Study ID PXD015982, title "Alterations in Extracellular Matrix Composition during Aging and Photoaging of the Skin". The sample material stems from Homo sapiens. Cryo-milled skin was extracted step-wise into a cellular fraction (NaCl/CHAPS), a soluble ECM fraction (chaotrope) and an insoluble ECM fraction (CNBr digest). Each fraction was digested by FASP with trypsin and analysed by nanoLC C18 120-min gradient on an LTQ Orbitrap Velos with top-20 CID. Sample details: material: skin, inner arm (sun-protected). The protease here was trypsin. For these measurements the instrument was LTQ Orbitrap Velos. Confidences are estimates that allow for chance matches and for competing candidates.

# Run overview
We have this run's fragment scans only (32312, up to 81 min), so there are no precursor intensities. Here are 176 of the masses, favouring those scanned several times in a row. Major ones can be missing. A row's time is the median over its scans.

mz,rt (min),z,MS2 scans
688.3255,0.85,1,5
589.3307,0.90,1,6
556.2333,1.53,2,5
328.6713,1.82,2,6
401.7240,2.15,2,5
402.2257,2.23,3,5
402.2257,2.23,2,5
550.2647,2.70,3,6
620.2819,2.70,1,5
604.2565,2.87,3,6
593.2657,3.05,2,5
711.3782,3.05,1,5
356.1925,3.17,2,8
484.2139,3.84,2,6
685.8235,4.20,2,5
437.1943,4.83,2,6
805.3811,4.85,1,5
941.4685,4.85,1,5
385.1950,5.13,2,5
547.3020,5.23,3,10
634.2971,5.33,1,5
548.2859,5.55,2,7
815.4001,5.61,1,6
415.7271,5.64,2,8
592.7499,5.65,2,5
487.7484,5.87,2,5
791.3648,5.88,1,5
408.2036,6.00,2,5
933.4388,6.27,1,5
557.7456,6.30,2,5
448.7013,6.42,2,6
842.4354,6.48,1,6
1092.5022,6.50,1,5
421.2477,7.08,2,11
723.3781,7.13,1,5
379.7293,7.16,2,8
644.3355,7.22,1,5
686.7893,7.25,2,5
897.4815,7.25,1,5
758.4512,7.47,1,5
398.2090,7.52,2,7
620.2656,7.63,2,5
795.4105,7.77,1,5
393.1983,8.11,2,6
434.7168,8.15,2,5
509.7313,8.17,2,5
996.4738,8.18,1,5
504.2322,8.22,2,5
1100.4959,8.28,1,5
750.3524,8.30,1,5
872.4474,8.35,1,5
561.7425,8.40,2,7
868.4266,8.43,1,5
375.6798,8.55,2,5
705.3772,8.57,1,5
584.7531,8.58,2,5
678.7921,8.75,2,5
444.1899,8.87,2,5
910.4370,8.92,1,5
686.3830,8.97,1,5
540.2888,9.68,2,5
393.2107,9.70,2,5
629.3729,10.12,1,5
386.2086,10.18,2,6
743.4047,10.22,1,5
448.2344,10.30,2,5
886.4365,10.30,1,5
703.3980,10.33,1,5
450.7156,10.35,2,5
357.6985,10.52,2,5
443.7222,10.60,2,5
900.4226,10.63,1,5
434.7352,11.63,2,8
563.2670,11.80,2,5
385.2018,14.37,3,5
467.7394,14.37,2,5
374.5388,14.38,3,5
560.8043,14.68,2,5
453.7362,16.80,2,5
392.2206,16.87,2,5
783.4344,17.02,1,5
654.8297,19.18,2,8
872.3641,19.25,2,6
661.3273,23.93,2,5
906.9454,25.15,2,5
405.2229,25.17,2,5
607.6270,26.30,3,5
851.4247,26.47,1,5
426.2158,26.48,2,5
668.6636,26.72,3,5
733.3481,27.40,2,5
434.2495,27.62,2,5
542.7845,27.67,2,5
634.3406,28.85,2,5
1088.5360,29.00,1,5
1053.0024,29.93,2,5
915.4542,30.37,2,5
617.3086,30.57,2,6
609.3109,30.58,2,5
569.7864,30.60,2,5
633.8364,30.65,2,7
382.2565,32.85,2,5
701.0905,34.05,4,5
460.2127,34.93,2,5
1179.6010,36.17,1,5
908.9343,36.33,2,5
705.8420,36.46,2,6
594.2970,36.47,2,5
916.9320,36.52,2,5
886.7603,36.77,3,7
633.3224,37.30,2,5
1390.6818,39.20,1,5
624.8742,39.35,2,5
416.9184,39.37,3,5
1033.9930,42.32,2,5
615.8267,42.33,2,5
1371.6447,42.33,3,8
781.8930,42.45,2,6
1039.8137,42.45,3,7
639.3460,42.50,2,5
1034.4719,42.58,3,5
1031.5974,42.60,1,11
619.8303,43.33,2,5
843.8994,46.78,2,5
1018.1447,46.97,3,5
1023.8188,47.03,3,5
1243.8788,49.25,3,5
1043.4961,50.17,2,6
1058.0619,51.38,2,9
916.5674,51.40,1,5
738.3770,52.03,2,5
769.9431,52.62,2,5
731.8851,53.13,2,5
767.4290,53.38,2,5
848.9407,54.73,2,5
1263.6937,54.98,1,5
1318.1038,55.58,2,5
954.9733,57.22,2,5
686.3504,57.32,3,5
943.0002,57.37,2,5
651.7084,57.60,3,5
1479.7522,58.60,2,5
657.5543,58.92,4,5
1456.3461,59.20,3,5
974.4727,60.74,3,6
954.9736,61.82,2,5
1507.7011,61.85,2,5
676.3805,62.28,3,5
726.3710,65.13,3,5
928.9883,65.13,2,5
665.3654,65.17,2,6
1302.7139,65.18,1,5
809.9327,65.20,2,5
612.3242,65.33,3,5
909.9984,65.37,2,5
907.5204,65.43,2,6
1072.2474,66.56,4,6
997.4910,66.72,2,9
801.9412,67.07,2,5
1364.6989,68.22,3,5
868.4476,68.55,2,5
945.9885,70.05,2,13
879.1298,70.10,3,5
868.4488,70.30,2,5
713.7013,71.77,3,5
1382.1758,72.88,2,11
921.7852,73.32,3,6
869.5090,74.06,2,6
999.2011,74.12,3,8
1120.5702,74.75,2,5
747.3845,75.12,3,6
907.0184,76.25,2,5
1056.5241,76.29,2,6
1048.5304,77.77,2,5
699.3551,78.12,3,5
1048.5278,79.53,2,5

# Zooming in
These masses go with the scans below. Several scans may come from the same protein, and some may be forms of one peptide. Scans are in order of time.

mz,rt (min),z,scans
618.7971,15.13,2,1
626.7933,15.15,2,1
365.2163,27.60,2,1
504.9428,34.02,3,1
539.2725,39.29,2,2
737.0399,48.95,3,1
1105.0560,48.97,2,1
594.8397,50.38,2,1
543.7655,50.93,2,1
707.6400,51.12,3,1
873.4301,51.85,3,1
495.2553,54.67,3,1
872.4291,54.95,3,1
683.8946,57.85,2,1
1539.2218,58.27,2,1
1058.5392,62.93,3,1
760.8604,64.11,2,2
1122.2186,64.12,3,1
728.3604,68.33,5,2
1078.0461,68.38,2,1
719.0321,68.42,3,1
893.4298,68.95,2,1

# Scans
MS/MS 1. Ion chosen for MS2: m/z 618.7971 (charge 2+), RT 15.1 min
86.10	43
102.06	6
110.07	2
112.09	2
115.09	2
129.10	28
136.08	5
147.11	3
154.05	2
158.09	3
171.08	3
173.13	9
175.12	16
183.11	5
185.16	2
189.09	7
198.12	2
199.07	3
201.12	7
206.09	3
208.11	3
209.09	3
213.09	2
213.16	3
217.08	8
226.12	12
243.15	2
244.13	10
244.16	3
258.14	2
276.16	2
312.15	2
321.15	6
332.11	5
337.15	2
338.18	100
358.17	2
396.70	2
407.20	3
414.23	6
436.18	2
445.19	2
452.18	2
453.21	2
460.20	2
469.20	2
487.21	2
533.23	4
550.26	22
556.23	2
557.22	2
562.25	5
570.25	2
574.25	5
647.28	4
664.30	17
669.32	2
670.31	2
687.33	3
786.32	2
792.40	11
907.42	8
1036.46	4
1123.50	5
Annotated peaks:
imm L/I 86.10
imm E 102.06
imm R-NH3 112.09
imm Y 136.08
y1-NH3 158.09
a2 173.13
y1 175.12
b2-H2O 183.11
int SE-CO 189.09
int SE-H2O 199.07
b2 201.12
int PD 213.09
int SE 217.08
int KN 243.15
int DK 244.13
b3-H2O 312.15
y2-NH3 321.15
int SED 332.11
y2 338.18
int DKN 358.17
y6++ 396.70
y3-NH3 436.18
b4 445.19
y3 453.21
int SEDK 460.20
int EDKN 487.21
y4-NH3 533.23
y4 550.26
y9++ 562.25
y5-NH3 647.28
y5 664.30
b6-H2O 669.32
b6-NH3 670.31
b6 687.33
y6 792.40
y7 907.42
y8 1036.46
y9 1123.50
Proposed sequence: ISEDKNPDYR, probability 0.99

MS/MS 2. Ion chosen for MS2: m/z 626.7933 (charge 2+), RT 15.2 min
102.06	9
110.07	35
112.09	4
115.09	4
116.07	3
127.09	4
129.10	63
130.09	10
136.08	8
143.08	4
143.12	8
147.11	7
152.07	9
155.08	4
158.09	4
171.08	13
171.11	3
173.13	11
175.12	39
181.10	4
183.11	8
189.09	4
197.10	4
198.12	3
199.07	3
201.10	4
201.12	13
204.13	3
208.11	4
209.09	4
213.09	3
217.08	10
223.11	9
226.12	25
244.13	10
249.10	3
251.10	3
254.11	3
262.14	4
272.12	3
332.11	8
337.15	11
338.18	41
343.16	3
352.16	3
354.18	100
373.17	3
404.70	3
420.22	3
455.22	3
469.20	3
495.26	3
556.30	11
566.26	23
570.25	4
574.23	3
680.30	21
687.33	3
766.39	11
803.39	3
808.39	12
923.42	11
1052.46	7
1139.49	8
Annotated peaks: none
Proposed sequence: unidentified

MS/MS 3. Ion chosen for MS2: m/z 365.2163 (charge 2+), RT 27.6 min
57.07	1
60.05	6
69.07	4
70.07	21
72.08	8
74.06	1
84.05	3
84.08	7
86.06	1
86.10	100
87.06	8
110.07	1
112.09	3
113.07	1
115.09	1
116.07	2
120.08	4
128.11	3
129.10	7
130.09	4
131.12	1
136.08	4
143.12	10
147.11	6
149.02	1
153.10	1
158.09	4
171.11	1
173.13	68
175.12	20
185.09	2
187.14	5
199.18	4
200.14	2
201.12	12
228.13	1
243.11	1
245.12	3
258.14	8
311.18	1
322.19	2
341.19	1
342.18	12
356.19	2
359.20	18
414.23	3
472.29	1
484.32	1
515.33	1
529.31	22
Annotated peaks:
a1 60.05
imm P 70.07
imm L/I 86.10
imm R-NH3 112.09
int LG-CO 143.12
y1-NH3 158.09
int LG 171.11
a2 173.13
y1 175.12
int PS 185.09
b2 201.12
y4-NH3++ 228.13
y2-NH3 245.12
b3 258.14
y3-H2O 341.19
y3-NH3 342.18
y3 359.20
y4 472.29
y5 529.31
Proposed sequence: SLGIPSR, probability 0.90

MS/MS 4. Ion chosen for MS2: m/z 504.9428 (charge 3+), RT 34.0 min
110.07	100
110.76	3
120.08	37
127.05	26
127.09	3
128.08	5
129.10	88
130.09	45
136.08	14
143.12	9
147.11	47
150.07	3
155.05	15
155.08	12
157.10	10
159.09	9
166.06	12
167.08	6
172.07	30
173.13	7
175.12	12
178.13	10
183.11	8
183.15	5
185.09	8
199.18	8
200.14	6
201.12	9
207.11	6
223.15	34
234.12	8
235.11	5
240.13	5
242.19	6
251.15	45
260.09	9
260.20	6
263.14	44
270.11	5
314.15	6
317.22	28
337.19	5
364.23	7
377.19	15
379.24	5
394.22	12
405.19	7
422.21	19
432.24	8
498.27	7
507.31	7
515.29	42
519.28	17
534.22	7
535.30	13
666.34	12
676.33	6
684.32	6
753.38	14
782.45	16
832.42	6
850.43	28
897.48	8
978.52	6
Annotated peaks:
imm H 110.07
imm F 120.08
y1-H2O 129.10
y1-NH3 130.09
y1 147.11
b2-NH3 155.05
int PS-CO 157.10
int PS-H2O 167.08
b2 172.07
int PS 185.09
int SF-CO 207.11
int IH-CO 223.15
int SF 235.11
y2-H2O 242.19
int IH 251.15
int SDG 260.09
y2 260.20
y3 317.22
int IHL 364.23
y7++ 377.19
int HLK 379.24
a4 394.22
b4-NH3 405.19
b4 422.21
y4 432.24
a5 507.31
y5 519.28
int PSFSD 534.22
b5 535.30
y6 666.34
y7 753.38
y8-H2O 832.42
y8 850.43
y9 978.52
Proposed sequence: GNIHLKPSFSDGLK, probability 0.99

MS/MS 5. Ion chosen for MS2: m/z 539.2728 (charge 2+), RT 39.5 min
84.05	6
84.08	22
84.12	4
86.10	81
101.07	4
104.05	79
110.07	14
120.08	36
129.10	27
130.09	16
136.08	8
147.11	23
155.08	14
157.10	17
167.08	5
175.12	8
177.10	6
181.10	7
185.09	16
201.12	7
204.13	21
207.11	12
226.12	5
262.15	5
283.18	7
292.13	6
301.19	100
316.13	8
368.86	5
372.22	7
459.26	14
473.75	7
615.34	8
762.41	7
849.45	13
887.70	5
Annotated peaks:
imm K-NH3 84.08
imm M 104.05
imm F 120.08
y1-H2O 129.10
y1-NH3 130.09
y1 147.11
int PG 155.08
int GV 157.10
int PS-H2O 167.08
int PS 185.09
y2 204.13
int APG 226.12
y3-H2O 283.18
int SFG 292.13
y3 301.19
b3 316.13
y4 372.22
y5 459.26
y10++ 473.75
y7 615.34
y8 762.41
y9 849.45
Proposed sequence: MPSFGVSAPGK, probability 0.99

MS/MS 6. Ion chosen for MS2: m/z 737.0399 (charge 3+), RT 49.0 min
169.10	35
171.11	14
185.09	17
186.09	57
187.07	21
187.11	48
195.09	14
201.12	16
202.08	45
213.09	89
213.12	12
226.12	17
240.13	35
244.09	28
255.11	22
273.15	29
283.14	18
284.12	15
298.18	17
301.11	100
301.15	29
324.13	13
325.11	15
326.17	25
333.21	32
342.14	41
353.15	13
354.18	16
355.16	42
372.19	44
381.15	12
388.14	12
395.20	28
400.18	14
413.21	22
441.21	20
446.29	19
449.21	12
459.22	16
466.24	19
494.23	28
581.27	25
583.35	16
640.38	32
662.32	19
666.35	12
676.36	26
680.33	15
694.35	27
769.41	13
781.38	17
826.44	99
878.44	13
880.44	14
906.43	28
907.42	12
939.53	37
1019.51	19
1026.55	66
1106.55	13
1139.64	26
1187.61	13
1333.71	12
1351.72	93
Annotated peaks:
b3 186.09
int SGG 202.08
int GAD 244.09
int APD 284.12
b4 301.11
int VSGG 301.15
int EGH 324.13
int PDI 326.17
y3 333.21
a5 372.19
int GEGH 381.15
b5 400.18
y4 446.29
y5 583.35
y6 640.38
y13++ 676.36
y7 769.41
y8 826.44
y9 939.53
y10 1026.55
y11 1139.64
y13-H2O 1333.71
y13 1351.72
Proposed sequence: GGADVSGGVSAPDISLGEGHLSVK, probability 0.99

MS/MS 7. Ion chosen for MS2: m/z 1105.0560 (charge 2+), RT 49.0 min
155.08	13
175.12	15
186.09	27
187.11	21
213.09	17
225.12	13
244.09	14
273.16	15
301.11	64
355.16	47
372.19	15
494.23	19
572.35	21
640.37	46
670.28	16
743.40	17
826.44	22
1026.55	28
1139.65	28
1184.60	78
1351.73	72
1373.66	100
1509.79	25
Same neutral mass as scan 6, at another charge and at about the same time. Shared peaks include that scan's b3, b4, y6, y8, y10, y11 and y13.
Annotated peaks:
b3 186.09
int VS 187.11
int PD 213.09
int GAD 244.09
b4 301.11
y6 640.37
y8 826.44
y10 1026.55
y11 1139.65
y13 1351.73
y15 1509.79
Proposed sequence: GGADVSGGVSAPDISLGEGHLSVK, probability 0.90

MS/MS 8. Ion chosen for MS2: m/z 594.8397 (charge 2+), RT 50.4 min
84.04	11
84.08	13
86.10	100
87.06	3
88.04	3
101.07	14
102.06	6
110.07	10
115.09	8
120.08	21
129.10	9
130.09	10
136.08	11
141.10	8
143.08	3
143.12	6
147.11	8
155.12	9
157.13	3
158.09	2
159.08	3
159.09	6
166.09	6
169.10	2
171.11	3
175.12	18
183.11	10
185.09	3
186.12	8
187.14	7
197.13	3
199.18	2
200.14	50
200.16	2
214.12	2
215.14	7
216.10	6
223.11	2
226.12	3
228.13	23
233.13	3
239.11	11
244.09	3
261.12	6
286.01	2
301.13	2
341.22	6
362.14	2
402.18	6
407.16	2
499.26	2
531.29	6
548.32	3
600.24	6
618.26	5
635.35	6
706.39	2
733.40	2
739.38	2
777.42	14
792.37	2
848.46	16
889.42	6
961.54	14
Annotated peaks:
imm L/I 86.10
a1 87.06
int AA-CO 115.09
imm Y 136.08
int AA 143.08
y1-NH3 158.09
int AS 159.08
y1 175.12
int SP 185.09
a2 200.14
int AAA 214.12
b2 228.13
int PY-CO 233.13
int PY 261.12
b3 341.22
y4-NH3 531.29
y4 548.32
y5 635.35
y6 706.39
y7 777.42
y8 848.46
y9 961.54
Proposed sequence: NILAAASPYIR, probability 0.99

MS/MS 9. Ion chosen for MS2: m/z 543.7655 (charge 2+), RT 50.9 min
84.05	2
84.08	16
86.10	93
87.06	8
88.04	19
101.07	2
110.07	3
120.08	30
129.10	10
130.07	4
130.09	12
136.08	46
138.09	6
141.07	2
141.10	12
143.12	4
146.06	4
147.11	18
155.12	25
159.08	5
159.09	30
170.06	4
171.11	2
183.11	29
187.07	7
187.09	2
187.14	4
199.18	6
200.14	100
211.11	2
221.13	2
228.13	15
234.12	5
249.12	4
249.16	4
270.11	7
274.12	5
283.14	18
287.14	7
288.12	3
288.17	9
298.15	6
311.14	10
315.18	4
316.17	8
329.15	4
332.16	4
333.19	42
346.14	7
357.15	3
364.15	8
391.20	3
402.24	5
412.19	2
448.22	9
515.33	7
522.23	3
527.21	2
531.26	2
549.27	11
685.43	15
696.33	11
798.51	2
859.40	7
Annotated peaks:
imm K-NH3 84.08
imm L/I 86.10
a1 87.06
imm D 88.04
imm F 120.08
y1-H2O 129.10
y1-NH3 130.09
imm Y 136.08
y1 147.11
imm W 159.09
a2 200.14
b2-NH3 211.11
int FT-CO 221.13
b2 228.13
int FT 249.12
int YF-CO 283.14
int YF 311.14
y2-H2O 315.18
y2-NH3 316.17
y2 333.19
int FTD-H2O 346.14
int FTD 364.15
b3 391.20
int YFT 412.19
y3 448.22
int YFTD 527.21
y4-H2O 531.26
y4 549.27
y5 696.33
y6 859.40
Proposed sequence: NLYFTDWK, probability 0.99

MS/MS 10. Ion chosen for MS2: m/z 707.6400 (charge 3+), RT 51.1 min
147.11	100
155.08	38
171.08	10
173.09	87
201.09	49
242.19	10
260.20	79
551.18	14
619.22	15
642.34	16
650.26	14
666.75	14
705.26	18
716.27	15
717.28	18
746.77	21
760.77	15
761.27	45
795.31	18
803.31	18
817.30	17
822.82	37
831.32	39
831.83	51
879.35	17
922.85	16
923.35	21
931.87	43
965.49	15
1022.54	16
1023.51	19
Annotated peaks: none
Proposed sequence: unknown

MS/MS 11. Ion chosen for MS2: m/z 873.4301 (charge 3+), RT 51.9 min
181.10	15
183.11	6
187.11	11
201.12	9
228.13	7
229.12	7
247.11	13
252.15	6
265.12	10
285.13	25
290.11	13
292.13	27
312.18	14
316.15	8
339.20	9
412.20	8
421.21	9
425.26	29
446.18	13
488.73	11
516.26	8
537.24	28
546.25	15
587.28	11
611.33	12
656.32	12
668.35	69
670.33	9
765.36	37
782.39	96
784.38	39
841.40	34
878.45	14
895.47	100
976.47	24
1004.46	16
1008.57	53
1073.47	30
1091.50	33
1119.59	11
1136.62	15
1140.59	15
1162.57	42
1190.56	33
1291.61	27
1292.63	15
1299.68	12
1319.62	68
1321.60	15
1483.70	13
Annotated peaks:
int SV 187.11
int VE-CO 201.12
int LN 228.13
int VE 229.12
int YQ 292.13
y2 312.18
int SVE 316.15
int PLQ 339.20
b7-H2O++ 412.20
b7++ 421.21
y3 425.26
b3 446.18
b9-H2O++ 537.24
b9++ 546.25
b10-NH3++ 587.28
y5 611.33
b5 656.32
y6 668.35
y7-NH3 765.36
y7 782.39
b6 784.38
b7 841.40
y8-NH3 878.45
y8 895.47
a8 976.47
b8 1004.46
y9 1008.57
b9-H2O 1073.47
b9 1091.50
y10-NH3 1119.59
y10 1136.62
a10 1162.57
b10 1190.56
a11 1291.61
y11 1299.68
b11 1319.62
Proposed sequence: C[Carbamidomethyl]ERPLQGYSVEYQLLNGGELHR, probability 0.99

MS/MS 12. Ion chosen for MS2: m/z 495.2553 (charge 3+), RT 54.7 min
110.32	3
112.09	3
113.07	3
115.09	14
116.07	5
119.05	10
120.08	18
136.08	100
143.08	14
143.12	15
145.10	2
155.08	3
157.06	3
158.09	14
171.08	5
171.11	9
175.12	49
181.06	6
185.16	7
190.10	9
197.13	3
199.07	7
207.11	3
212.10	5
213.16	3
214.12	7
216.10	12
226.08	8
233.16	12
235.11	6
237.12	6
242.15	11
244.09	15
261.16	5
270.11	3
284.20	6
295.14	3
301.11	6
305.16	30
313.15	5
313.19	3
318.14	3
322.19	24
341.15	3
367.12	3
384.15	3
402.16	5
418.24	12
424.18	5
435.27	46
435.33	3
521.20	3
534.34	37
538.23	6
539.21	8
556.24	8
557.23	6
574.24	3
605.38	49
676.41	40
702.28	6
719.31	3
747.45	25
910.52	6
Annotated peaks:
imm R-NH3 112.09
int AA-CO 115.09
imm F 120.08
imm Y 136.08
int AA 143.08
int AV-CO 143.12
y1-NH3 158.09
int AV 171.11
y1 175.12
int VL-CO 185.16
int YA-CO 207.11
int VL 213.16
int AAA 214.12
a2 216.10
b2-H2O 226.08
int LF-CO 233.16
int YA 235.11
int AAV 242.15
b2 244.09
int LF 261.16
int AVL 284.20
b3 301.11
y2-NH3 305.16
int AAAV 313.19
y2 322.19
b4-H2O 384.15
b4 402.16
y3-NH3 418.24
y3 435.27
y4 534.34
b6-H2O 556.24
b6 574.24
y5 605.38
y6 676.41
y7 747.45
y8 910.52
Proposed sequence: NEGTATYAAAVLFR, probability 0.99

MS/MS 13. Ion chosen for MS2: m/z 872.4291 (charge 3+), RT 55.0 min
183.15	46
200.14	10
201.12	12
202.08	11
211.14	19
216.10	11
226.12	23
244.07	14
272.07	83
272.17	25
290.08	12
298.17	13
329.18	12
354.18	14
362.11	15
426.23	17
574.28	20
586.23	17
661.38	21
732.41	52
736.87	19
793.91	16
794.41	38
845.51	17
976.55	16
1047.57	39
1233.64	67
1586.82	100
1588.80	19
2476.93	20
Annotated peaks:
int IP-CO 183.15
int LS 201.12
int IP 211.14
int SQ 216.10
int QP 226.12
b2-H2O 272.07
y2 272.17
b2 290.08
int PLS 298.17
int LSQ 329.18
int QPQ 354.18
int C[Carbamidomethyl]SN 362.11
int PLSQ 426.23
b5-H2O 586.23
y5 661.38
y6 732.41
y13-NH3++ 736.87
y14++ 793.91
y7 845.51
y8 976.55
y9 1047.57
y11 1233.64
y14 1586.82
Proposed sequence: EC[Carbamidomethyl]SNIPLSQPQQGEAMLANFKPR, probability 0.90

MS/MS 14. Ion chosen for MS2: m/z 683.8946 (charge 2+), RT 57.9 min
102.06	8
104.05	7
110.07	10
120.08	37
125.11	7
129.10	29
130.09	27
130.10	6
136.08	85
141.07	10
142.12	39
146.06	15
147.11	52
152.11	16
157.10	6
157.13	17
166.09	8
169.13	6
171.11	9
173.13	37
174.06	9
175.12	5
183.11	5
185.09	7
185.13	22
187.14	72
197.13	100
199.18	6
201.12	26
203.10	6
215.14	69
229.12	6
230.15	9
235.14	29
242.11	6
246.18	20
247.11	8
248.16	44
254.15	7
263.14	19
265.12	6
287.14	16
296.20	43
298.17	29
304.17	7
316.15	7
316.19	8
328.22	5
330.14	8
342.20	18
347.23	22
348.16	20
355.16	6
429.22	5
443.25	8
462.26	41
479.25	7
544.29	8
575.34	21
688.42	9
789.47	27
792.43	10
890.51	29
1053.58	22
Annotated peaks:
y1-H2O 129.10
y1-NH3 130.09
imm Y 136.08
y1 147.11
int TV-CO 173.13
int TV-H2O 183.11
int TT-H2O 185.09
a2 187.14
b2-H2O 197.13
int TV 201.12
int TT 203.10
b2 215.14
int ID 229.12
y2-H2O 230.15
int VY-CO 235.14
int YT-H2O 247.11
y2 248.16
int VY 263.14
int YT 265.12
b3-H2O 296.20
int TTL-H2O 298.17
int TTL 316.19
int TLI 328.22
int LID 342.20
y3 347.23
int TLID 443.25
y4 462.26
int YTTL 479.25
y5 575.34
y6 688.42
y7 789.47
y8 890.51
y9 1053.58
Proposed sequence: LTVYTTLIDVTK, probability 0.99

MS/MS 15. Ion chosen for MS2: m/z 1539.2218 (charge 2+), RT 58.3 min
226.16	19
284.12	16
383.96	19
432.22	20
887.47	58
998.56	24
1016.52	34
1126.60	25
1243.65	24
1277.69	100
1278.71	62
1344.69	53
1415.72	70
Annotated peaks:
y8 887.47
y9 1016.52
y11 1243.65
y12 1344.69
Proposed sequence: EAM[Oxidation]C[Carbamidomethyl]PGVSGEDSSLLLATQVEGQATNLQR, probability 0.60

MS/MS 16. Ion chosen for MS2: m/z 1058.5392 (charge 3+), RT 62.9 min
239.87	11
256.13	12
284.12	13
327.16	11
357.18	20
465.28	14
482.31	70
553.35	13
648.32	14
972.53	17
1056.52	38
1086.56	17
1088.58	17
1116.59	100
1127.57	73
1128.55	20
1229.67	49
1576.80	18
Annotated peaks:
int PAS 256.13
y4-NH3 465.28
y4 482.31
y5 553.35
b13++ 648.32
y10 972.53
b10 1056.52
y12 1116.59
b11 1127.57
y13 1229.67
Proposed sequence: SPRPPATAYDAPASAFGSSLLGSGGSAFAPPLR, probability 0.90

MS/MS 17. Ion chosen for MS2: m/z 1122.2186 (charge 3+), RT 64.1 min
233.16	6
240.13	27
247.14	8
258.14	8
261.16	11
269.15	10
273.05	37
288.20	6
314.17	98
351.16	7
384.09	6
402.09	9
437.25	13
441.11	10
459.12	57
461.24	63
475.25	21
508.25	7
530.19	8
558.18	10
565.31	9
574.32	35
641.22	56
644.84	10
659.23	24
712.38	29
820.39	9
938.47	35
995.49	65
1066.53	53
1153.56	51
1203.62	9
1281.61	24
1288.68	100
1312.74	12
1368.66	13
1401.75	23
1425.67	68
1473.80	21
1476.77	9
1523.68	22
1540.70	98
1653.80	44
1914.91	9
Annotated peaks:
int GVT-H2O 240.13
int GVT 258.14
b2 273.05
y2 288.20
b3-H2O 384.09
b3 402.09
b4-H2O 441.11
b4 459.12
a5 530.19
b5 558.18
b6-H2O 641.22
y11++ 644.84
b6 659.23
y11 1288.68
y12 1401.75
Proposed sequence: C[Pyro-carbamidomethyl]EEGVTVTTPSLSGAGSYLALPALTNTHHELR, probability 0.40

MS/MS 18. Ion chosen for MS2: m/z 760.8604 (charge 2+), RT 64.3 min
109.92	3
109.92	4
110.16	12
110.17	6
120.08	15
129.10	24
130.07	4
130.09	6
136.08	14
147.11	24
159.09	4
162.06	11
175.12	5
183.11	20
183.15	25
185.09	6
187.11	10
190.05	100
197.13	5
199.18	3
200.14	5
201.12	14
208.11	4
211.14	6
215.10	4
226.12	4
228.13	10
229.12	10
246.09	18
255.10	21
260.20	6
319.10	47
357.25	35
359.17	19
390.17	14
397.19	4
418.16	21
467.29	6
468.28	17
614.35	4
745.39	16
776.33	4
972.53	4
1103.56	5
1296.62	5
Annotated peaks:
y1-H2O 129.10
y1-NH3 130.09
y1 147.11
a1 162.06
int PI-CO 183.15
b1 190.05
int NL-CO 200.14
int EV-CO 201.12
int PI 211.14
int QP 226.12
int NL 228.13
int EV 229.12
int MN 246.09
b2-CH4SO 255.10
y2 260.20
b2 319.10
y3 357.25
a3 390.17
b3 418.16
y4-H2O 467.29
y4-NH3 468.28
y5 614.35
y6 745.39
b6 776.33
y8 972.53
y9 1103.56
Proposed sequence: [Acetyl]-M[Oxidation]EVMNLMEQPIK, probability 0.99

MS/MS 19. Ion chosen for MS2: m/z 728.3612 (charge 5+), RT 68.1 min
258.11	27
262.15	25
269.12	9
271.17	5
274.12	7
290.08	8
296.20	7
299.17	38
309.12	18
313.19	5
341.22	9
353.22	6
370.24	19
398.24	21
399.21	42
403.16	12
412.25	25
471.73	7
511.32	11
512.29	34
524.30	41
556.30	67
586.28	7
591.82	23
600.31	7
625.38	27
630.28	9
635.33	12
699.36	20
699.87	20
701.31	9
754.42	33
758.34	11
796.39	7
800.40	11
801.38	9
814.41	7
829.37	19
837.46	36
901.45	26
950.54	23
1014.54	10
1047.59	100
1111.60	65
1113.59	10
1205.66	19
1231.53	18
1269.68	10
Annotated peaks:
int AAD 258.11
y2 262.15
a4 271.17
int LC[Carbamidomethyl] 274.12
int C[Carbamidomethyl]E 290.08
b4 299.17
y5++ 313.19
int AGVL 341.22
a5 370.24
b5 398.24
y3 399.21
int LC[Carbamidomethyl]E 403.16
b6 511.32
y4 512.29
y9-CH4SO++ 524.30
y9++ 556.30
y10++ 591.82
int PLM[Oxidation]EL 600.31
y5 625.38
y11++ 635.33
y13++ 699.36
y6 754.42
b8 800.40
y7 901.45
y8-CH4SO 950.54
y8 1014.54
y9-CH4SO 1047.59
y9 1111.60
y11-CH4SO 1205.66
y11 1269.68
Proposed sequence: VAAGVLC[Carbamidomethyl]ELAQDKEAADAIDAEGASAPLM[Oxidation]ELLHSR, probability 0.90

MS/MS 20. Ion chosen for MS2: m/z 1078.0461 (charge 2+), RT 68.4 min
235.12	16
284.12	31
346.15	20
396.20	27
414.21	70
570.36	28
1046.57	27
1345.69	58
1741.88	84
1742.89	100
Annotated peaks:
int HP 235.12
int PEG 284.12
b3-H2O 396.20
b3 414.21
y8 1046.57
y11 1345.69
y15 1741.88
y15 13C 1742.89
Proposed sequence: YLHPEGLPSDYTISFLFR, probability 0.60

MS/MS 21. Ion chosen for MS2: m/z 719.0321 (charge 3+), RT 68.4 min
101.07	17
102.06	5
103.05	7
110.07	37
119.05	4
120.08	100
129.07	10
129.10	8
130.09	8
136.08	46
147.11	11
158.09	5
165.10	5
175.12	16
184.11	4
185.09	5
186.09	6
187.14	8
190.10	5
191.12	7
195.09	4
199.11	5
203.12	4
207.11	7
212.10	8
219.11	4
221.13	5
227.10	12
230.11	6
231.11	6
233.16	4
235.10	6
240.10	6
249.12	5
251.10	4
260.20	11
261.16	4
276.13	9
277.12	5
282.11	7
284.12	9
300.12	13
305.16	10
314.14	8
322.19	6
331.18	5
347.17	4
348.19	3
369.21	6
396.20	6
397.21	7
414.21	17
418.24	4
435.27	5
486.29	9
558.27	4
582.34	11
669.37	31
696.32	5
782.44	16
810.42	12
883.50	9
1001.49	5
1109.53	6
Annotated peaks:
imm E 102.06
imm H 110.07
imm F 120.08
imm Y 136.08
y1-NH3 158.09
y1 175.12
int PS 185.09
int PE-CO 199.11
int PE 227.10
int FL-CO 233.16
int FL 261.16
int PSD-H2O 282.11
int PEG 284.12
int PSD 300.12
y2-NH3 305.16
y2 322.19
int ISF 348.19
b3-H2O 396.20
int PEGL 397.21
b3 414.21
y3-NH3 418.24
y3 435.27
y4 582.34
y5 669.37
b7 810.42
y7 883.50
b10 1109.53
Proposed sequence: YLHPEGLPSDYTISFLFR, probability 0.99

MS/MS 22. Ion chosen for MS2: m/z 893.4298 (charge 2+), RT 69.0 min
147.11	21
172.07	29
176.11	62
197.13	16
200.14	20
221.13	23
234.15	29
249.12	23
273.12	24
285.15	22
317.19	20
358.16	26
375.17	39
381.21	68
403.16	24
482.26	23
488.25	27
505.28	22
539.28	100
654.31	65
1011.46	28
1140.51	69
Annotated peaks:
y1 147.11
int GN 172.07
a2 221.13
y2 234.15
b2 249.12
int TGN 273.12
int GNL 285.15
int IED 358.16
y3 381.21
b4-NH3 403.16
y4 482.26
y5 539.28
y6 654.31
y9 1011.46
y10 1140.51
Proposed sequence: FTGNLIEDIEDGTFSK, probability 0.99

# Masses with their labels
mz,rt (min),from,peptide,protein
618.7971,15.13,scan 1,ISEDKNPDYR,JUP
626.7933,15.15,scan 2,unknown,-
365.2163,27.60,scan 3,SLGIPSR,TGM3 (or a close relative)
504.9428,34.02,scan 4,GNIHLKPSFSDGLK,ITGB4
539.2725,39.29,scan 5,MPSFGVSAPGK,AHNAK2
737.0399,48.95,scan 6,GGADVSGGVSAPDISLGEGHLSVK,AHNAK
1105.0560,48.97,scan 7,GGADVSGGVSAPDISLGEGHLSVK,AHNAK
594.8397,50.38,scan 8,NILAAASPYIR,GAN
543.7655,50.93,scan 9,NLYFTDWK,NID1
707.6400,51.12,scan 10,unknown,-
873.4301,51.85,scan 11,C[Carbamidomethyl]ERPLQGYSVEYQLLNGGELHR,ITGB4
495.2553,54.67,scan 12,NEGTATYAAAVLFR,JUP
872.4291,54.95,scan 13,EC[Carbamidomethyl]SNIPLSQPQQGEAMLANFKPR,GAN
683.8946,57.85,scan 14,LTVYTTLIDVTK,ASAH1
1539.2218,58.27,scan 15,EAM[Oxidation]C[Carbamidomethyl]PGVSGEDSSLLLATQVEGQATNLQR (uncertain),"JUP, if the peptide is right"
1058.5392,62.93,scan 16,SPRPPATAYDAPASAFGSSLLGSGGSAFAPPLR,PPP1R13L
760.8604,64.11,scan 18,[Acetyl]-M[Oxidation]EVMNLMEQPIK,JUP
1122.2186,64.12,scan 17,C[Pyro-carbamidomethyl]EEGVTVTTPSLSGAGSYLALPALTNTHHELR (only a guess),"HSPG2, if the peptide is right"
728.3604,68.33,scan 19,VAAGVLC[Carbamidomethyl]ELAQDKEAADAIDAEGASAPLM[Oxidation]ELLHSR,JUP
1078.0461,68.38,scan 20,YLHPEGLPSDYTISFLFR (uncertain),"COL14A1, if the peptide is right"
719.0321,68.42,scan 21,YLHPEGLPSDYTISFLFR,COL14A1
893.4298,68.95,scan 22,FTGNLIEDIEDGTFSK,OGN

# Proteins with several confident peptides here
- Scans 1, 12, 18 and 19: 4 peptides of Junction plakoglobin (JUP, P14923). These scans cover residues 1-12 and 603-661 of its 745 residues. Scan 15 may belong here too.
- Scans 4 and 11: 2 peptides of Integrin beta-4 (ITGB4, P16144). These scans cover residues 432-445 and 1553-1574 of its 1822 residues.
- Scans 8 and 13: 2 peptides of Gigaxonin (GAN, Q9H2C0). These scans cover residues 46-56 and 247-269 of its 597 residues.